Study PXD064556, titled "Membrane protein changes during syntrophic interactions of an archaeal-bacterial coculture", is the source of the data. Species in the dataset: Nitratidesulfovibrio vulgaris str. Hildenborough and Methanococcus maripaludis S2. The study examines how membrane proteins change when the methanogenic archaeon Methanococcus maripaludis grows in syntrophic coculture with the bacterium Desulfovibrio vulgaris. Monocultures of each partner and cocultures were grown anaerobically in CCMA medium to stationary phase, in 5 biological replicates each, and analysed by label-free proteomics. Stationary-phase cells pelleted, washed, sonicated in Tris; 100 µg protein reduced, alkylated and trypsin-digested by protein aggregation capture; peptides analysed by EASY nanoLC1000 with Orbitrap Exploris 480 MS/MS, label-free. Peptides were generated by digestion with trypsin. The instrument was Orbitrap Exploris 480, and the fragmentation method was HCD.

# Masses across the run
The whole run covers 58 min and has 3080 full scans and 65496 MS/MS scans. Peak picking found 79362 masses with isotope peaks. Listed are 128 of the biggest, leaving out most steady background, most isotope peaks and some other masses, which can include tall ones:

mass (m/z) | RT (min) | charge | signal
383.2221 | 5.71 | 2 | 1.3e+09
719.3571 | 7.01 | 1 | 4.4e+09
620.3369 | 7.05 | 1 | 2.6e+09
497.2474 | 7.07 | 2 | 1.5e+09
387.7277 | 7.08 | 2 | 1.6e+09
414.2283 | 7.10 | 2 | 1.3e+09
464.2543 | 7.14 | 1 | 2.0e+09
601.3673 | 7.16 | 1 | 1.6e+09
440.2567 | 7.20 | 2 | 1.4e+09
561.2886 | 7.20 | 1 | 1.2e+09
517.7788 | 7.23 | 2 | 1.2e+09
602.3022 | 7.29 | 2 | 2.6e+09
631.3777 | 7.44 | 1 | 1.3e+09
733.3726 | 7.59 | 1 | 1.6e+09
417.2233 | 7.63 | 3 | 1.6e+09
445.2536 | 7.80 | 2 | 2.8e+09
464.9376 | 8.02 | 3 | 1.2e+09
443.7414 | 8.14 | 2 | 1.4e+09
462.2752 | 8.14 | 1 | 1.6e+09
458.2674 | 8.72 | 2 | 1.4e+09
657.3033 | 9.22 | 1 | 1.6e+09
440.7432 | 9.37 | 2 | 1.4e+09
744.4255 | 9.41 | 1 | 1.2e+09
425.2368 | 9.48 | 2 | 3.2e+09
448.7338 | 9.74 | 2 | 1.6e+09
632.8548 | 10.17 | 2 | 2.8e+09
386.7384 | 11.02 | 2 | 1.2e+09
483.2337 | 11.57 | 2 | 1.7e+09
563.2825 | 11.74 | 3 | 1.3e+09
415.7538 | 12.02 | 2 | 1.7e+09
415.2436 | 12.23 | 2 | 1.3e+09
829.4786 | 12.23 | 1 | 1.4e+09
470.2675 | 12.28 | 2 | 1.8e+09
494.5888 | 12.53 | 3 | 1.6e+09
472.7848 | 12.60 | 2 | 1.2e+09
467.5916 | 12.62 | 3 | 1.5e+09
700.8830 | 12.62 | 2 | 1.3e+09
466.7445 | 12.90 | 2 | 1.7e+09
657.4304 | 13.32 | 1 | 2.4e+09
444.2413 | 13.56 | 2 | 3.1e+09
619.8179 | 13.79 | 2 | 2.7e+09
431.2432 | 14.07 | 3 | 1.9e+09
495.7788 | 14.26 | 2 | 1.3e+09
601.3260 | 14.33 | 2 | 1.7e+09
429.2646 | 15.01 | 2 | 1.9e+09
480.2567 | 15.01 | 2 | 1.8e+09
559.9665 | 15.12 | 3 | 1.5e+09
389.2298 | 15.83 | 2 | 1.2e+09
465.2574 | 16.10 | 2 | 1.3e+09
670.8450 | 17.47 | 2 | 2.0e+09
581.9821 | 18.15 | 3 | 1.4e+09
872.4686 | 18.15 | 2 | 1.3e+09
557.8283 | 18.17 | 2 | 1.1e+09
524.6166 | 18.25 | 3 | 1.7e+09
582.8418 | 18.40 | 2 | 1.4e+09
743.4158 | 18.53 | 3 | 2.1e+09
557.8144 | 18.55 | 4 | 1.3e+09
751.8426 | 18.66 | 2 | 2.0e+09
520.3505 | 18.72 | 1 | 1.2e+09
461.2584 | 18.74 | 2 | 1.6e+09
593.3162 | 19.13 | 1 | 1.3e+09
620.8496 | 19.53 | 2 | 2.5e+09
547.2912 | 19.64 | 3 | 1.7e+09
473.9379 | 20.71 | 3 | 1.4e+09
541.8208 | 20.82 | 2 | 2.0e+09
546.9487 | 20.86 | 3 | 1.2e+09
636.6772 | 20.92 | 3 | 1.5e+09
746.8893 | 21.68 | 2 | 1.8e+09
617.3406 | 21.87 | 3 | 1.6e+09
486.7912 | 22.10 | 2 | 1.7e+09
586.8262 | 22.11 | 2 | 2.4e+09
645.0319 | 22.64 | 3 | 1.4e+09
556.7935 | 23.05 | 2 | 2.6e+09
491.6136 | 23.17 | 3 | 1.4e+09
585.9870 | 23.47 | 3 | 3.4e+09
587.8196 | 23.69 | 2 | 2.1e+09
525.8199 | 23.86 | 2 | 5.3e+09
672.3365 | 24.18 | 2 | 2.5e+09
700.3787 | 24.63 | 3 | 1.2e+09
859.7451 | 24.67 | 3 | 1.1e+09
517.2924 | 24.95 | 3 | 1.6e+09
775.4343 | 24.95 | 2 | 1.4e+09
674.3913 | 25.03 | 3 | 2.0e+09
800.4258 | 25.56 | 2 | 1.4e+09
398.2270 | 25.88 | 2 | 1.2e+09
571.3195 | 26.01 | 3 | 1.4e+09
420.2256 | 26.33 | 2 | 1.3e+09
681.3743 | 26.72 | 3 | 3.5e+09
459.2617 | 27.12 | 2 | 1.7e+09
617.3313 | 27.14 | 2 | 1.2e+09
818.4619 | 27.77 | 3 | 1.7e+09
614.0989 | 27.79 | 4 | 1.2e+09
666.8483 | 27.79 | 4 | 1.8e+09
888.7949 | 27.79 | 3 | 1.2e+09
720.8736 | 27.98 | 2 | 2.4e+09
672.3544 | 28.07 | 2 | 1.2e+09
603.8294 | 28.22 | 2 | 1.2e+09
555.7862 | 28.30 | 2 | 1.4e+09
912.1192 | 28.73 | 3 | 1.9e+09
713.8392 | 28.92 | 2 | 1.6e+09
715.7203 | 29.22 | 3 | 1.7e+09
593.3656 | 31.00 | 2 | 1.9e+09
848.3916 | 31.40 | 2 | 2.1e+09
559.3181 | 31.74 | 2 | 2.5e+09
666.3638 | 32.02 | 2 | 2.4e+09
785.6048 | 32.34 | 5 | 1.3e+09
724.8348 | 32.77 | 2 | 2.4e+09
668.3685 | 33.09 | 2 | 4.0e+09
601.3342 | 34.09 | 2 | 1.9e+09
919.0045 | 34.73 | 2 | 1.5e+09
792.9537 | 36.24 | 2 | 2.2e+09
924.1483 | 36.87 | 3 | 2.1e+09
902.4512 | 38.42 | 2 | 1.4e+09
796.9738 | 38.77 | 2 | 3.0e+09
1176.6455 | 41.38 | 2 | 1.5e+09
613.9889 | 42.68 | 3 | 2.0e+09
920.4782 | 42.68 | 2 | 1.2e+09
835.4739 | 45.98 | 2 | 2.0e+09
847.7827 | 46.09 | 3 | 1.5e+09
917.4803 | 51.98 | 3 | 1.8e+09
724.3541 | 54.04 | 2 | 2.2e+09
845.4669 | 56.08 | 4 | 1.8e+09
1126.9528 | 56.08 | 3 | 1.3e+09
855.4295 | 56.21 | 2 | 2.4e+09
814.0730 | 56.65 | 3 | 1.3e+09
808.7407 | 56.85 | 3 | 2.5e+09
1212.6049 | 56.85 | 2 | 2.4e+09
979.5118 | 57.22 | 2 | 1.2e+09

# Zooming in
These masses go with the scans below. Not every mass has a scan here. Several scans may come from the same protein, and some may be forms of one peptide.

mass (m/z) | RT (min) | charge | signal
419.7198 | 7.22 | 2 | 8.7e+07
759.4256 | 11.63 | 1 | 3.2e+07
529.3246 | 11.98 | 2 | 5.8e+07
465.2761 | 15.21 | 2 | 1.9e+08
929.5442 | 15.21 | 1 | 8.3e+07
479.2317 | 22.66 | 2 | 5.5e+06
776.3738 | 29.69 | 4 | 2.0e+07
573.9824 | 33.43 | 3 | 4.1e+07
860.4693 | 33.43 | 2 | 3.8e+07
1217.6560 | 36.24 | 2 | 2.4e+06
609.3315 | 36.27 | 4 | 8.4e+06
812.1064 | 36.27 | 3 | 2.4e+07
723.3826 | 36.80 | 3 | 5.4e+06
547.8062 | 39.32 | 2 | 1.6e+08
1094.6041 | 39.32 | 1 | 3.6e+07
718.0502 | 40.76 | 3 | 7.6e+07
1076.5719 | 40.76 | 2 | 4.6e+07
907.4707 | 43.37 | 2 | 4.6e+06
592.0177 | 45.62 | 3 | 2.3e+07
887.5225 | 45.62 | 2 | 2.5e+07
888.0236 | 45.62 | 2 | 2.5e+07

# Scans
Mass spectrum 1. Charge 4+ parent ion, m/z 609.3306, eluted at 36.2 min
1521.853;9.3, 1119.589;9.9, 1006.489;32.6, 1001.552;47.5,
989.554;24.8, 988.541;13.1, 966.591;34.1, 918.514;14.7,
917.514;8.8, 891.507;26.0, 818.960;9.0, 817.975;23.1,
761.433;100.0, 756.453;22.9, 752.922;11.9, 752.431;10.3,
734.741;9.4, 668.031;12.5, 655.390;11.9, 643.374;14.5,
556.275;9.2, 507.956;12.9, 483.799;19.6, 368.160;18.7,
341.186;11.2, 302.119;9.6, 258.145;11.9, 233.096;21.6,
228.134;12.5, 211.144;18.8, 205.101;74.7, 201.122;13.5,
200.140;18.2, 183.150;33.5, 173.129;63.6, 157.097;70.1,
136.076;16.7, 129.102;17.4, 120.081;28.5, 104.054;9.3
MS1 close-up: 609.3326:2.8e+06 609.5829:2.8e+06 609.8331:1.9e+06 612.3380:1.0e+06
Candidate: TMSIGYFLPDKNTPIIWRGPK
How sure: 90%
Fragment assignments: {"104.054": "imm. M", "120.081": "imm. F", "129.102": "y(1)-18", "136.076": "imm. Y", "173.129": "int SI-28", "183.150": "int LP-28", "201.122": "int SI", "205.101": "a(2)", "211.144": "int LP", "233.096": "b(2)", "258.145": "int SIG", "302.119": "b(3)-18", "368.160": "int GYF", "483.799": "y(8)^2+", "507.956": "y(13)^3+", "556.275": "int PDKNT", "643.374": "y(5)", "655.390": "y(11)^2+", "668.031": "y(17)^3+", "734.741": "y(19)^3+", "752.431": "y(13)-18^2+", "752.922": "y(13)-17^2+", "756.453": "y(6)", "761.433": "y(13)^2+", "817.975": "y(14)^2+", "891.507": "y(15)^2+", "966.591": "y(8)", "1001.552": "y(17)^2+", "1521.853": "y(13)"}

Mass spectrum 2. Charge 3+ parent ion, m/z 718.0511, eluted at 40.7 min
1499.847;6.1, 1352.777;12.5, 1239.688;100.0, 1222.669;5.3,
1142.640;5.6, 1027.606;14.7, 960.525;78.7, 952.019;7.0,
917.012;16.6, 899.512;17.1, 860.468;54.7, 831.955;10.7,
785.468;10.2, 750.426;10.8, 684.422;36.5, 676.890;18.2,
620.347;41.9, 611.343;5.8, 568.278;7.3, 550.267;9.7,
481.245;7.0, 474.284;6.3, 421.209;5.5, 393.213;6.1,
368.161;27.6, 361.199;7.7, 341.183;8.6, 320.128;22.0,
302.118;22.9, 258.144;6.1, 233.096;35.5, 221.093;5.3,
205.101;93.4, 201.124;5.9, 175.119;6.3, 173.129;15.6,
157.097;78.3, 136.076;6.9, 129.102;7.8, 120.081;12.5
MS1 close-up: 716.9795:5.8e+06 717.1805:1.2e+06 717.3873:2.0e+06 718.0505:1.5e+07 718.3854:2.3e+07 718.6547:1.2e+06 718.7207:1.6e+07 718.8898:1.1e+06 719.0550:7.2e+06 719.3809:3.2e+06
Compared with scan 1, the neutral mass is about 282.16 Da lighter. Recurring here: scan 1's b(2). Moved by the same mass, divided by the ion's charge: that scan's y(6) to 474.284 (y(3) here), y(8) to 684.422 (y(5) here), y(13) to 1239.688 (y(10) here), y(13)^2+ to 620.347 (y(10)^2+ here), y(14)^2+ to 676.890 (y(11)^2+ here).
Candidate: TMSIGYFLPDKNTPIIWR
How sure: 99%
Fragment assignments: {"120.081": "imm. F", "136.076": "imm. Y", "173.129": "int SI-28", "175.119": "y(1)", "201.124": "int SI", "205.101": "a(2)", "221.093": "int GY", "233.096": "b(2)", "258.144": "int SIG", "302.118": "b(3)-18", "320.128": "b(3)", "341.183": "int PDK", "361.199": "y(2)", "368.161": "int GYF", "421.209": "int SIGY", "474.284": "y(3)", "481.245": "int IGYF", "611.343": "y(10)-18^2+", "620.347": "y(10)^2+", "676.890": "y(11)^2+", "684.422": "y(5)", "750.426": "y(12)^2+", "785.468": "y(6)", "831.955": "y(13)^2+", "860.468": "y(14)^2+", "899.512": "y(7)", "917.012": "y(15)^2+", "952.019": "y(16)-17^2+", "960.525": "y(16)^2+", "1027.606": "y(8)", "1142.640": "y(9)", "1222.669": "y(10)-17", "1239.688": "y(10)", "1352.777": "y(11)", "1499.847": "y(12)"}

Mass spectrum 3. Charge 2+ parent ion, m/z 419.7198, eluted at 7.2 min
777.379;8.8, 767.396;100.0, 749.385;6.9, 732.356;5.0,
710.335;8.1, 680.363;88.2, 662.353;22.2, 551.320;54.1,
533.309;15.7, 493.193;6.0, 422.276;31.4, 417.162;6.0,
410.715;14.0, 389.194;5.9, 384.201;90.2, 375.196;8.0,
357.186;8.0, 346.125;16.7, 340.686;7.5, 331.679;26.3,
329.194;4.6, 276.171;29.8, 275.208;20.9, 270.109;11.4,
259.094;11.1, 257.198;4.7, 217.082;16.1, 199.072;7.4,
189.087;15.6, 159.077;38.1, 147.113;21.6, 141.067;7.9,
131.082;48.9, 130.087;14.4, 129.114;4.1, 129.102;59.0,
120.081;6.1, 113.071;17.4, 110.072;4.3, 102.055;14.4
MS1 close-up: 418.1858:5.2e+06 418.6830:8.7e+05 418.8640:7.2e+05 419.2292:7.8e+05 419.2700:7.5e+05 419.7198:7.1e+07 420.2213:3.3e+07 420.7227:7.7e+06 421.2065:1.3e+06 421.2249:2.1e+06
Candidate: ASEEFKK
How sure: 99%
Fragment assignments: {"102.055": "imm. E", "120.081": "imm. F", "129.102": "y(1)-18", "130.087": "y(1)-17", "131.082": "a(2)", "141.067": "b(2)-18", "147.113": "y(1)", "159.077": "b(2)", "189.087": "int SE-28", "199.072": "int SE-18", "217.082": "int SE", "257.198": "y(2)-18", "259.094": "int EE", "270.109": "b(3)-18", "275.208": "y(2)", "276.171": "int FK", "331.679": "y(5)-18^2+", "340.686": "y(5)^2+", "346.125": "int SEE", "375.196": "y(6)-18^2+", "384.201": "y(6)^2+", "410.715": "p-18^2+", "417.162": "b(4)", "422.276": "y(3)", "493.193": "int SEEF", "533.309": "y(4)-18", "551.320": "y(4)", "662.353": "y(5)-18", "680.363": "y(5)", "749.385": "y(6)-18", "767.396": "y(6)"}

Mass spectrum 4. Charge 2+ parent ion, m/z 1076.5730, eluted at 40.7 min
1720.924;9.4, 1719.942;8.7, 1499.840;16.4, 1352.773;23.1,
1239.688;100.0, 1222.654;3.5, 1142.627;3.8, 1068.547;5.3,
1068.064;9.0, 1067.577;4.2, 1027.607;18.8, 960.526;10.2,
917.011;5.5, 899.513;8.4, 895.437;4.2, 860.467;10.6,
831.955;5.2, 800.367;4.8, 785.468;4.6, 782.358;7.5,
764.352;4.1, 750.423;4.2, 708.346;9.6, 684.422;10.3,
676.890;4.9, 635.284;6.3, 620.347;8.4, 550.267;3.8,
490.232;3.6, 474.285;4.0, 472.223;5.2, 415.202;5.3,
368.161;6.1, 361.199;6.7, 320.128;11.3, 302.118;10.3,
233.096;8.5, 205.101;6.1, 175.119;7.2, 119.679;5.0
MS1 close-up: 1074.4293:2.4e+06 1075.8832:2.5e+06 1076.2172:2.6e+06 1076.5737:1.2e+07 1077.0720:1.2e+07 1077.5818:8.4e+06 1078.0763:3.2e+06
Same neutral mass as scan 2, at another charge and at about the same time. The peaks in common include that scan's y(11), y(11)^2+, y(12), y(12)^2+, y(13)^2+, y(14)^2+, y(15)^2+ and y(16)^2+.
Candidate: TMSIGYFLPDKNTPIIWR
How sure: 99%
Fragment assignments: {"175.119": "y(1)", "205.101": "a(2)", "233.096": "b(2)", "302.118": "b(3)-18", "320.128": "b(3)", "361.199": "y(2)", "368.161": "int GYF", "415.202": "b(4)-18", "472.223": "b(5)-18", "474.285": "y(3)", "490.232": "b(5)", "620.347": "y(10)^2+", "635.284": "b(6)-18", "676.890": "y(11)^2+", "684.422": "y(5)", "750.423": "y(12)^2+", "782.358": "b(7)-18", "785.468": "y(6)", "800.367": "b(7)", "831.955": "y(13)^2+", "860.467": "y(14)^2+", "895.437": "b(8)-18", "899.513": "y(7)", "917.011": "y(15)^2+", "960.526": "y(16)^2+", "1027.607": "y(8)", "1068.064": "p-17^2+", "1142.627": "y(9)", "1222.654": "y(10)-17", "1239.688": "y(10)", "1352.773": "y(11)", "1499.840": "y(12)"}

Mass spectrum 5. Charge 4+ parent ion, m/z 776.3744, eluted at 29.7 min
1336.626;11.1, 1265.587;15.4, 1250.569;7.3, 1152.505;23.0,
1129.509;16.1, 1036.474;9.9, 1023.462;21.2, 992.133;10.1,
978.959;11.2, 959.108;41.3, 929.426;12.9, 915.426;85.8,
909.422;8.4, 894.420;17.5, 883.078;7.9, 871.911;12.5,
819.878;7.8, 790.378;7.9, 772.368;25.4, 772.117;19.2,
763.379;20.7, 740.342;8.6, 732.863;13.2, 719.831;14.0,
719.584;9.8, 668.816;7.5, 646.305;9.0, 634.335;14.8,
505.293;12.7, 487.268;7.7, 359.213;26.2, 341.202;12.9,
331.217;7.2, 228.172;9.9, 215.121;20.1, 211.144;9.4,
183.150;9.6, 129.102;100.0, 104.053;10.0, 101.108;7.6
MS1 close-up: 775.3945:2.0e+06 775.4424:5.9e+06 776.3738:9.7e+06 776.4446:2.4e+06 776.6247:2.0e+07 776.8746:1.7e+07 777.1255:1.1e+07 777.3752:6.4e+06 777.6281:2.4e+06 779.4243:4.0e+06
Candidate: not identified

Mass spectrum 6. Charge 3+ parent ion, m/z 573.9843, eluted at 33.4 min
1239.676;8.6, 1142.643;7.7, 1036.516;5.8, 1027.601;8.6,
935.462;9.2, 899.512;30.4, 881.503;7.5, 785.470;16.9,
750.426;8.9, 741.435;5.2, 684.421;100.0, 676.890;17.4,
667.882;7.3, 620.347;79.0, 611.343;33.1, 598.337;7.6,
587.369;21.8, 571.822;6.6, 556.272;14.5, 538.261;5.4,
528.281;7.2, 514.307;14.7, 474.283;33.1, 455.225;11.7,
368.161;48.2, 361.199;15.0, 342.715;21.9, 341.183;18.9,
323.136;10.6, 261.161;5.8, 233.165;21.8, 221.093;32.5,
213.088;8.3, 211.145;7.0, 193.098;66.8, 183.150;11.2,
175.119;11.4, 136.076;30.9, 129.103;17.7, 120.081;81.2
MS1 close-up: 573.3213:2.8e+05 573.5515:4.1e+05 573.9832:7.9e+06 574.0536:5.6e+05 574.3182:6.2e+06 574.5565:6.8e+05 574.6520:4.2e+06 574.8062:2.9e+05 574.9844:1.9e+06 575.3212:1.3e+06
Compared with scan 4, the neutral mass is about 432.20 Da lighter. Shared peaks include scan 4's y(5), y(6), y(7), y(8), y(9), y(10)^2+, y(11)^2+ and y(12)^2+. Shifted by that mass: scan 4's b(7) to 368.161 (b(3) here).
Candidate: GYFLPDKNTPIIWR
How sure: 99%
Fragment assignments: {"120.081": "imm. F", "136.076": "imm. Y", "175.119": "y(1)", "183.150": "int LP-28", "193.098": "a(2)", "211.145": "int LP", "213.088": "int PD", "221.093": "b(2)", "233.165": "int FL-28", "261.161": "int FL", "341.183": "int PDK", "342.715": "y(5)^2+", "361.199": "y(2)", "368.161": "b(3)", "455.225": "int PDKN", "474.283": "y(3)", "514.307": "y(8)^2+", "556.272": "int PDKNT", "571.822": "y(9)^2+", "587.369": "y(4)", "611.343": "y(10)-18^2+", "620.347": "y(10)^2+", "667.882": "y(11)-18^2+", "676.890": "y(11)^2+", "684.421": "y(5)", "750.426": "y(12)^2+", "785.470": "y(6)", "881.503": "y(7)-18", "899.512": "y(7)", "935.462": "b(8)", "1027.601": "y(8)", "1036.516": "b(9)", "1142.643": "y(9)"}

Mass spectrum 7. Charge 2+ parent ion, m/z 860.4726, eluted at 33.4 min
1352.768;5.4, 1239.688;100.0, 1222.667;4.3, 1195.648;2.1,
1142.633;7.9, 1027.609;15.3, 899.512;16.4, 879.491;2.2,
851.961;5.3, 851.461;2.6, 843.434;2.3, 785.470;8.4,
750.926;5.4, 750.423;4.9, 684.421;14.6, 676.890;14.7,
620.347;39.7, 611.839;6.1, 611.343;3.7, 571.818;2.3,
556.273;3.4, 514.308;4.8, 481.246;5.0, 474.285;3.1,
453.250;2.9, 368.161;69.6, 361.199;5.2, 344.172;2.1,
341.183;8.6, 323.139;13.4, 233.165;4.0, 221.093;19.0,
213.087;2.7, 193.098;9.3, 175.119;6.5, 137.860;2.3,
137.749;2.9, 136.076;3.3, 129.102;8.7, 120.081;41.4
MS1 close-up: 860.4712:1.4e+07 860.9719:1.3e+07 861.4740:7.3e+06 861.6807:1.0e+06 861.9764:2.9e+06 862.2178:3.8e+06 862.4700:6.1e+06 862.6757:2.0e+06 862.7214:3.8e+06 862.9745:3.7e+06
The same neutral mass as scan 6, at another charge and at about the same time. Recurring here: scan 6's y(7), y(8), y(8)^2+, y(9), y(9)^2+, y(10)^2+, y(11)^2+ and y(12)^2+.
Candidate: GYFLPDKNTPIIWR
How sure: 99%
Fragment assignments: {"120.081": "imm. F", "136.076": "imm. Y", "175.119": "y(1)", "193.098": "a(2)", "213.087": "int PD", "221.093": "b(2)", "341.183": "int PDK", "344.172": "y(2)-17", "361.199": "y(2)", "368.161": "b(3)", "453.250": "a(4)", "474.285": "y(3)", "481.246": "b(4)", "514.308": "y(8)^2+", "556.273": "int PDKNT", "571.818": "y(9)^2+", "611.343": "y(10)-18^2+", "611.839": "y(10)-17^2+", "620.347": "y(10)^2+", "676.890": "y(11)^2+", "684.421": "y(5)", "750.423": "y(12)^2+", "750.926": "y(12)^2+ M+1", "785.470": "y(6)", "851.461": "p-18^2+", "851.961": "p-17^2+", "899.512": "y(7)", "1027.609": "y(8)", "1142.633": "y(9)", "1222.667": "y(10)-17", "1239.688": "y(10)", "1352.768": "y(11)"}

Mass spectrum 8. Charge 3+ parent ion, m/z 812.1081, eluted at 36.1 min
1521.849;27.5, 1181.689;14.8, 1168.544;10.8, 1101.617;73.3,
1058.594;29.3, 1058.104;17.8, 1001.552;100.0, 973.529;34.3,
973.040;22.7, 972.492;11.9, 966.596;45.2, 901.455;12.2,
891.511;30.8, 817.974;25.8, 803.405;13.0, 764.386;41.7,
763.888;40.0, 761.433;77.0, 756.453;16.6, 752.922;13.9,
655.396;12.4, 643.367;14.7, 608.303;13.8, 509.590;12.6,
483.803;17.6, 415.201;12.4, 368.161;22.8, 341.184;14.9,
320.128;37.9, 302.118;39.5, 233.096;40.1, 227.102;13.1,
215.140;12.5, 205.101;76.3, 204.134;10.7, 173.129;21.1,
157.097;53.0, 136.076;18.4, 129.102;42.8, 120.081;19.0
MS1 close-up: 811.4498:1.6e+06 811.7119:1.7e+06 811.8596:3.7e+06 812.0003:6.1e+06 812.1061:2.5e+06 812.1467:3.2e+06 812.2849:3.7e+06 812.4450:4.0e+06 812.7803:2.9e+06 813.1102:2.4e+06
Same neutral mass as scan 1, in a different charge state and at about the same time. Recurring here: that scan's y(8), y(8)^2+, y(11)^2+, y(13), y(13)^2+, y(14)^2+, y(15)^2+ and y(17)^2+.
Candidate: TMSIGYFLPDKNTPIIWRGPK
How sure: 99%
Fragment assignments: {"120.081": "imm. F", "129.102": "y(1)-18", "136.076": "imm. Y", "205.101": "a(2)", "233.096": "b(2)", "302.118": "b(3)-18", "320.128": "b(3)", "341.184": "int PDK", "368.161": "int GYF", "415.201": "b(4)-18", "483.803": "y(8)^2+", "643.367": "y(5)", "655.396": "y(11)^2+", "752.922": "y(13)-17^2+", "756.453": "y(6)", "761.433": "y(13)^2+", "817.974": "y(14)^2+", "891.511": "y(15)^2+", "966.596": "y(8)", "973.040": "y(16)^2+", "1001.552": "y(17)^2+", "1058.104": "y(18)^2+", "1101.617": "y(19)^2+", "1181.689": "y(10)", "1521.849": "y(13)"}

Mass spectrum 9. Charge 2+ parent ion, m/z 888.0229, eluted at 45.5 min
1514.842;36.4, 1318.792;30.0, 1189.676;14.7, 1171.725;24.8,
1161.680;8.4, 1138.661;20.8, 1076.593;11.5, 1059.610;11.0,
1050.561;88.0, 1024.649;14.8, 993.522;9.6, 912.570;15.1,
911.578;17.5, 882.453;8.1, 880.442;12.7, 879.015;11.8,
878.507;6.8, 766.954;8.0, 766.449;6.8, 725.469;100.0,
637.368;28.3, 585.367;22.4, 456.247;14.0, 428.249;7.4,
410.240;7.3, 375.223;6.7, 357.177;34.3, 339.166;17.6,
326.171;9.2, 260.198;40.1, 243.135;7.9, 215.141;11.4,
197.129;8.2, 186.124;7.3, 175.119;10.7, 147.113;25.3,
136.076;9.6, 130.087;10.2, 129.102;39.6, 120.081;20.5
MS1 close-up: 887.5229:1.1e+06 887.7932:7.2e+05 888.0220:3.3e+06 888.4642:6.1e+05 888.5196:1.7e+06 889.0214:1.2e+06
Candidate: ELNVFFLGRIPLDIK picked at isotope +1
How sure: 99%
Fragment assignments: {"120.081": "imm. F", "129.102": "y(1)-18", "130.087": "y(1)-17", "147.113": "y(1)", "215.141": "a(2)", "243.135": "b(2)", "260.198": "y(2)", "326.171": "int PLD", "339.166": "b(3)-18", "357.177": "b(3)", "375.223": "y(3)", "428.249": "a(4)", "456.247": "b(4)", "585.367": "y(5)", "766.449": "y(13)^2+", "766.954": "y(13)^2+ M+1", "878.507": "p-18^2+", "879.015": "p-17^2+", "911.578": "y(8)", "1024.649": "y(9)", "1076.593": "b(9)", "1161.680": "a(10)", "1171.725": "y(10)", "1189.676": "b(10)", "1318.792": "y(11)", "1514.842": "b(13)"}

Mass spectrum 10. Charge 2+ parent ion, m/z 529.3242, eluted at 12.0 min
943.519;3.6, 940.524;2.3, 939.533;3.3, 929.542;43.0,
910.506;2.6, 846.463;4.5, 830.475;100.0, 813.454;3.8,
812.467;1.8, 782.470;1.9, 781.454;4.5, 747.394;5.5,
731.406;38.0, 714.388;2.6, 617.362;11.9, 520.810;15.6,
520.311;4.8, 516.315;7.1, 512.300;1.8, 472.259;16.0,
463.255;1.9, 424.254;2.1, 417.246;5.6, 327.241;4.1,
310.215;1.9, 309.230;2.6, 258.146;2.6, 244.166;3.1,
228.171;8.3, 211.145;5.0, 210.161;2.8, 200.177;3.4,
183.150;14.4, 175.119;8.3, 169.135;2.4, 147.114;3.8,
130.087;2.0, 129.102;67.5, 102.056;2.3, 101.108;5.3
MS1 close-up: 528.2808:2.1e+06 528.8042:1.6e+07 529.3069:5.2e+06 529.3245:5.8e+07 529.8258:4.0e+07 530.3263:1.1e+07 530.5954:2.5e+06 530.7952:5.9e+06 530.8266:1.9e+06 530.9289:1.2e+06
Candidate: KVVNTVLER
How sure: 99%
Fragment assignments: {"101.108": "a(1)", "102.056": "imm. E", "175.119": "y(1)", "200.177": "a(2)", "210.161": "b(2)-18", "211.145": "b(2)-17", "228.171": "b(2)", "309.230": "b(3)-18", "310.215": "b(3)-17", "327.241": "b(3)", "417.246": "y(3)", "424.254": "b(4)-17", "516.315": "y(4)", "520.810": "p-17^2+", "617.362": "y(5)", "731.406": "y(6)", "812.467": "y(7)-18", "813.454": "y(7)-17", "830.475": "y(7)", "929.542": "y(8)"}

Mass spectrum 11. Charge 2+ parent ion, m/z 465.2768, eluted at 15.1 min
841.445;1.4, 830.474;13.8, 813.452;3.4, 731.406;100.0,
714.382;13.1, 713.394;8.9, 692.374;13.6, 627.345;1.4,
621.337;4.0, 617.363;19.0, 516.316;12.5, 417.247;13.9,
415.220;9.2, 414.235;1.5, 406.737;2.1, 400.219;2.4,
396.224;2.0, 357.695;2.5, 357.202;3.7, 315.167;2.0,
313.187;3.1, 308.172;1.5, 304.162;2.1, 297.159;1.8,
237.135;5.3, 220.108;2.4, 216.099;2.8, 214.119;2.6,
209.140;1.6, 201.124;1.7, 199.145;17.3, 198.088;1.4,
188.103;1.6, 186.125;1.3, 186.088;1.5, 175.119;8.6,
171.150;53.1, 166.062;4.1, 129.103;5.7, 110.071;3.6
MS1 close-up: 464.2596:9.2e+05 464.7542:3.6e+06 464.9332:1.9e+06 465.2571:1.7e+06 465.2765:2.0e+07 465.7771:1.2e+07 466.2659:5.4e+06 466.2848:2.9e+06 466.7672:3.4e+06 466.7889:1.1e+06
Relative to scan 10, this peptide measures about 128.09 Da lighter. Recurring here: that scan's y(1), y(3), y(4), y(5), y(6) and y(7). Shifted by that mass: scan 10's b(3) to 199.145 (b(2) here).
Candidate: VVNTVLER
How sure: 99%
Fragment assignments: {"171.150": "a(2)", "175.119": "y(1)", "186.125": "int VN-28", "188.103": "int NT-28", "198.088": "int NT-18", "199.145": "b(2)", "201.124": "int TV", "214.119": "int VN", "216.099": "int NT", "297.159": "int VNT-18", "304.162": "y(2)", "313.187": "b(3)", "315.167": "int VNT", "357.202": "y(6)-18^2+", "357.695": "y(6)-17^2+", "396.224": "b(4)-18", "400.219": "y(3)-17", "406.737": "y(7)-18^2+", "414.235": "b(4)", "417.247": "y(3)", "516.316": "y(4)", "617.363": "y(5)", "713.394": "y(6)-18", "714.382": "y(6)-17", "731.406": "y(6)", "813.452": "y(7)-17", "830.474": "y(7)"}

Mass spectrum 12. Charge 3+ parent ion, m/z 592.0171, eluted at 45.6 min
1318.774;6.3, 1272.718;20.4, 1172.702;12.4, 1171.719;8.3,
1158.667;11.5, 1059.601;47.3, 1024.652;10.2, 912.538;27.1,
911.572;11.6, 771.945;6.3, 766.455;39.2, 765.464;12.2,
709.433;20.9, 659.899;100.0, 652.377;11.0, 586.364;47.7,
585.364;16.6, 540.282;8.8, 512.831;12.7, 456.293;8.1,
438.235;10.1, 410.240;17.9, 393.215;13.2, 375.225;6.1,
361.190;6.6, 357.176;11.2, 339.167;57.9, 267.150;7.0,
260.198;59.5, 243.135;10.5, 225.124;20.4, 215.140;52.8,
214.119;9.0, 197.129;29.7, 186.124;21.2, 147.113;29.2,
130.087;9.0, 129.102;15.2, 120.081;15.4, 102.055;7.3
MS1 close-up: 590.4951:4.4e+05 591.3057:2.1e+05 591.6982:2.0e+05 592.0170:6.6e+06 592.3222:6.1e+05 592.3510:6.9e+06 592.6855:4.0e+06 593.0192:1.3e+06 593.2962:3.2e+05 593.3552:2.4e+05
Candidate: ELNVFFLGRIPLDIK
How sure: 99%
Fragment assignments: {"102.055": "a(1)", "120.081": "imm. F", "129.102": "y(1)-18", "130.087": "y(1)-17", "147.113": "y(1)", "186.124": "int NV-28", "214.119": "int NV", "215.140": "a(2)", "225.124": "b(2)-18", "243.135": "b(2)", "260.198": "y(2)", "339.167": "b(3)-18", "357.176": "b(3)", "361.190": "int NVF", "375.225": "y(3)", "438.235": "b(4)-18", "456.293": "y(8)^2+", "512.831": "y(9)^2+", "585.364": "y(5)", "586.364": "y(10)^2+", "659.899": "y(11)^2+", "709.433": "y(12)^2+", "766.455": "y(13)^2+", "911.572": "y(8)", "1024.652": "y(9)", "1171.719": "y(10)"}

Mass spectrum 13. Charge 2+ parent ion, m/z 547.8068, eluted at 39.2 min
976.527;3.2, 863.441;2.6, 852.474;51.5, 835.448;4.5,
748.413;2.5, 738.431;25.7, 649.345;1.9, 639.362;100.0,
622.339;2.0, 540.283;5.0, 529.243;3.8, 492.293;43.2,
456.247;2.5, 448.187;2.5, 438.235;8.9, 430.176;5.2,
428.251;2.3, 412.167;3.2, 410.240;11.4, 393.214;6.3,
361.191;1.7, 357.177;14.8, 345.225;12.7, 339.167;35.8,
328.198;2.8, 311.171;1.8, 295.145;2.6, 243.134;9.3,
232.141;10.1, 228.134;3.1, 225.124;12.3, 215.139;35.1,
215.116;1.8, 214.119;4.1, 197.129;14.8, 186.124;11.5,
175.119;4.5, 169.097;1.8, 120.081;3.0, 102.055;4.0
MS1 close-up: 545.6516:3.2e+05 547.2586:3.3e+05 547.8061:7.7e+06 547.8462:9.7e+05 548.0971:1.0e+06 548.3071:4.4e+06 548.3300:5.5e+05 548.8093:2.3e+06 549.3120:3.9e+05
Relative to scan 12, the neutral mass is about 679.43 Da lighter. Shared peaks include scan 12's b(2) and b(3). Moved by the same mass: that scan's y(8) to 232.141 (y(2) here), y(9) to 345.225 (y(3) here), y(10) to 492.293 (y(4) here).
Candidate: ELNVFFLGR
How sure: 99%
Fragment assignments: {"102.055": "a(1)", "120.081": "imm. F", "175.119": "y(1)", "186.124": "int NV-28", "214.119": "int NV", "215.116": "y(2)-17", "215.139": "a(2)", "225.124": "b(2)-18", "228.134": "int LN", "232.141": "y(2)", "243.134": "b(2)", "295.145": "int FF", "328.198": "y(3)-17", "339.167": "b(3)-18", "345.225": "y(3)", "357.177": "b(3)", "428.251": "a(4)", "438.235": "b(4)-18", "456.247": "b(4)", "492.293": "y(4)", "622.339": "y(5)-17", "639.362": "y(5)", "738.431": "y(6)", "835.448": "y(7)-17", "852.474": "y(7)"}

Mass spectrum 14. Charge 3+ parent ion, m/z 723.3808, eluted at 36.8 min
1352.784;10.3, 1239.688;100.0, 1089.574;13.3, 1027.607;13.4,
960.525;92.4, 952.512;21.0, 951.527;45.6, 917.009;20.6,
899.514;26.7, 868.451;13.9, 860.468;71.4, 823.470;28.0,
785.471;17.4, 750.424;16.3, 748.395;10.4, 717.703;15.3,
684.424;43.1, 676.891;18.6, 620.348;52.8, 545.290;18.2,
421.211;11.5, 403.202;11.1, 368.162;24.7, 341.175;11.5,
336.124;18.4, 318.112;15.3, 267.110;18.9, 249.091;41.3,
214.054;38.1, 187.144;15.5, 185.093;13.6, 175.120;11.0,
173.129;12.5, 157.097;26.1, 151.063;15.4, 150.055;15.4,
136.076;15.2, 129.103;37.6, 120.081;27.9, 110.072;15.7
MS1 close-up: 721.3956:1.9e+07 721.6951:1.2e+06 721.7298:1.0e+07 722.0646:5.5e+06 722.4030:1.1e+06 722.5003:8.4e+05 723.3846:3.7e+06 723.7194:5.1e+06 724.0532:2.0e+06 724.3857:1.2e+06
Relative to scan 2, the neutral mass is about 15.99 Da heavier. Shared peaks include that scan's y(10), y(10)^2+, y(11), y(11)^2+, y(12)^2+, y(14)^2+, y(15)^2+ and y(16)^2+. Moved by the same mass: that scan's b(2) to 249.091, b(3) to 336.124.
Candidate: TM(ox)SIGYFLPDKNTPIIWR
How sure: 99%
Fragment assignments: {"120.081": "imm. F", "136.076": "imm. Y", "175.120": "y(1)", "185.093": "b(2)-64", "249.091": "b(2)", "318.112": "b(3)-18", "336.124": "b(3)", "368.162": "int GYF", "421.211": "int SIGY", "620.348": "y(10)^2+", "676.891": "y(11)^2+", "684.424": "y(5)", "717.703": "p-17^3+", "750.424": "y(12)^2+", "785.471": "y(6)", "860.468": "y(14)^2+", "899.514": "y(7)", "917.009": "y(15)^2+", "951.527": "y(16)-18^2+", "960.525": "y(16)^2+", "1027.607": "y(8)", "1239.688": "y(10)", "1352.784": "y(11)"}

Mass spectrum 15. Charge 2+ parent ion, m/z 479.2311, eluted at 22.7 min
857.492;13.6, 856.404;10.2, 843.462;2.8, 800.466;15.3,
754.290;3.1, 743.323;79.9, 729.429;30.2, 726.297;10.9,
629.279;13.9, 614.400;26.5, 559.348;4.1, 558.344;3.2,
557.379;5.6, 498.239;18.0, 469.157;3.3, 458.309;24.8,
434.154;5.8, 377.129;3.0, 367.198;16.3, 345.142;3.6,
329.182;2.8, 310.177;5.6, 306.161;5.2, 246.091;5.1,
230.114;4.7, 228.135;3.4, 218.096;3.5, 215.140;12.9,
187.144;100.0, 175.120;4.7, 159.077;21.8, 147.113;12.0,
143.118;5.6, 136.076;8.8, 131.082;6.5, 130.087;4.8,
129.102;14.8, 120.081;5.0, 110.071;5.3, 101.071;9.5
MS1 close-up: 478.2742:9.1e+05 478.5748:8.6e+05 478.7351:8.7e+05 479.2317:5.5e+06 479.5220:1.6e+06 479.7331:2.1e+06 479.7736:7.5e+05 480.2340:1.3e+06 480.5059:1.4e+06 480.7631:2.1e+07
Candidate: TLNMMGYK
How sure: 99%
Fragment assignments: {"129.102": "y(1)-18", "130.087": "y(1)-17", "136.076": "imm. Y", "147.113": "y(1)", "187.144": "a(2)", "215.140": "b(2)", "218.096": "int NM-28", "228.135": "int LN", "246.091": "int NM", "310.177": "y(2)", "329.182": "b(3)", "367.198": "y(3)", "377.129": "int NMM", "434.154": "int NMMG", "498.239": "y(4)", "629.279": "y(5)", "726.297": "y(6)-17", "743.323": "y(6)", "856.404": "y(7)"}

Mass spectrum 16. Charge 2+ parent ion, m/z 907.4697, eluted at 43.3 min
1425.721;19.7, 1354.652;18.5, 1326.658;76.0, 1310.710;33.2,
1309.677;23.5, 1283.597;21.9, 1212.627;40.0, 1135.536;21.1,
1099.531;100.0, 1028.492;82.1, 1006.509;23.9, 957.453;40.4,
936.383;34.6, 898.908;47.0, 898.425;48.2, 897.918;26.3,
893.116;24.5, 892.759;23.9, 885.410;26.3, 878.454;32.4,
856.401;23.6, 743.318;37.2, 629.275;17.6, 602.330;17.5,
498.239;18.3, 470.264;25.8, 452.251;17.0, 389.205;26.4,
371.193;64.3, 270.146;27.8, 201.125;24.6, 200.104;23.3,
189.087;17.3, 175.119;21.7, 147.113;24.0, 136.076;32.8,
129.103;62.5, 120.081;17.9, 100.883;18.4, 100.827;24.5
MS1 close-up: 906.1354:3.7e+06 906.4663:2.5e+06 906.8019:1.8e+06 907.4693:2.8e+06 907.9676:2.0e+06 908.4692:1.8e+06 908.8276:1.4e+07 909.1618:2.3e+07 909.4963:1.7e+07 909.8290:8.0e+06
Compared with scan 15, the neutral mass is about 856.48 Da heavier. Recurring here: scan 15's y(1), y(4), y(5), y(6) and y(7).
Candidate: STVTVNLAATLNMMGYK
How sure: 99%
Fragment assignments: {"129.103": "y(1)-18", "136.076": "imm. Y", "147.113": "y(1)", "189.087": "b(2)", "201.125": "int TV", "270.146": "b(3)-18", "371.193": "b(4)-18", "389.205": "b(4)", "470.264": "b(5)-18", "498.239": "y(4)", "629.275": "y(5)", "743.318": "y(6)", "856.401": "y(7)", "957.453": "y(8)", "1028.492": "y(9)", "1099.531": "y(10)", "1212.627": "y(11)", "1326.658": "y(12)", "1425.721": "y(13)"}

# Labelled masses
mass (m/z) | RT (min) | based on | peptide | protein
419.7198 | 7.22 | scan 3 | ASEEFKK | MMP0704
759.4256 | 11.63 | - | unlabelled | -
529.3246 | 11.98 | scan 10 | KVVNTVLER | MMP0704
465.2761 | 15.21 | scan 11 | VVNTVLER | MMP0704
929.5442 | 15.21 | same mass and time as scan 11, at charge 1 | VVNTVLER | MMP0704
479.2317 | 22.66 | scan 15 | TLNMMGYK | MMP0704
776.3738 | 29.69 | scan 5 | unlabelled | -
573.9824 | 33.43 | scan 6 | GYFLPDKNTPIIWR | MMP0704
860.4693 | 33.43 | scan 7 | GYFLPDKNTPIIWR | MMP0704
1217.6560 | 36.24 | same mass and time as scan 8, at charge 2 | TMSIGYFLPDKNTPIIWRGPK | MMP0704
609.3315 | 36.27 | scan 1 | TMSIGYFLPDKNTPIIWRGPK | MMP0704
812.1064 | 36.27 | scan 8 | TMSIGYFLPDKNTPIIWRGPK | MMP0704
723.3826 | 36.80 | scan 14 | TM(ox)SIGYFLPDKNTPIIWR | MMP0704
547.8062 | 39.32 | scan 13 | ELNVFFLGR | MMP0704
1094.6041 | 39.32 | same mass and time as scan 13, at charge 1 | ELNVFFLGR | MMP0704
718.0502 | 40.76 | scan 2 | TMSIGYFLPDKNTPIIWR | MMP0704
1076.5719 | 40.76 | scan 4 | TMSIGYFLPDKNTPIIWR | MMP0704
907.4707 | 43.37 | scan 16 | STVTVNLAATLNMMGYK | MMP0704
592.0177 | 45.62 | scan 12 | ELNVFFLGRIPLDIK | MMP0704
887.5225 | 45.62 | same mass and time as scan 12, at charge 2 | ELNVFFLGRIPLDIK | MMP0704
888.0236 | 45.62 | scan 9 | ELNVFFLGRIPLDIK picked at isotope +1 | MMP0704

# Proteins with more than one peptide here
- Scans 1, 2, 3, 4, 6, 7, 8, 9, 10, 11, 12, 13, 14, 15 and 16: 10 peptides of Iron-sulfur cluster carrier protein (MMP0704, Q6LZC5). These scans cover residues 55-71, 113-133, 239-253 and 271-285 of its 289 residues.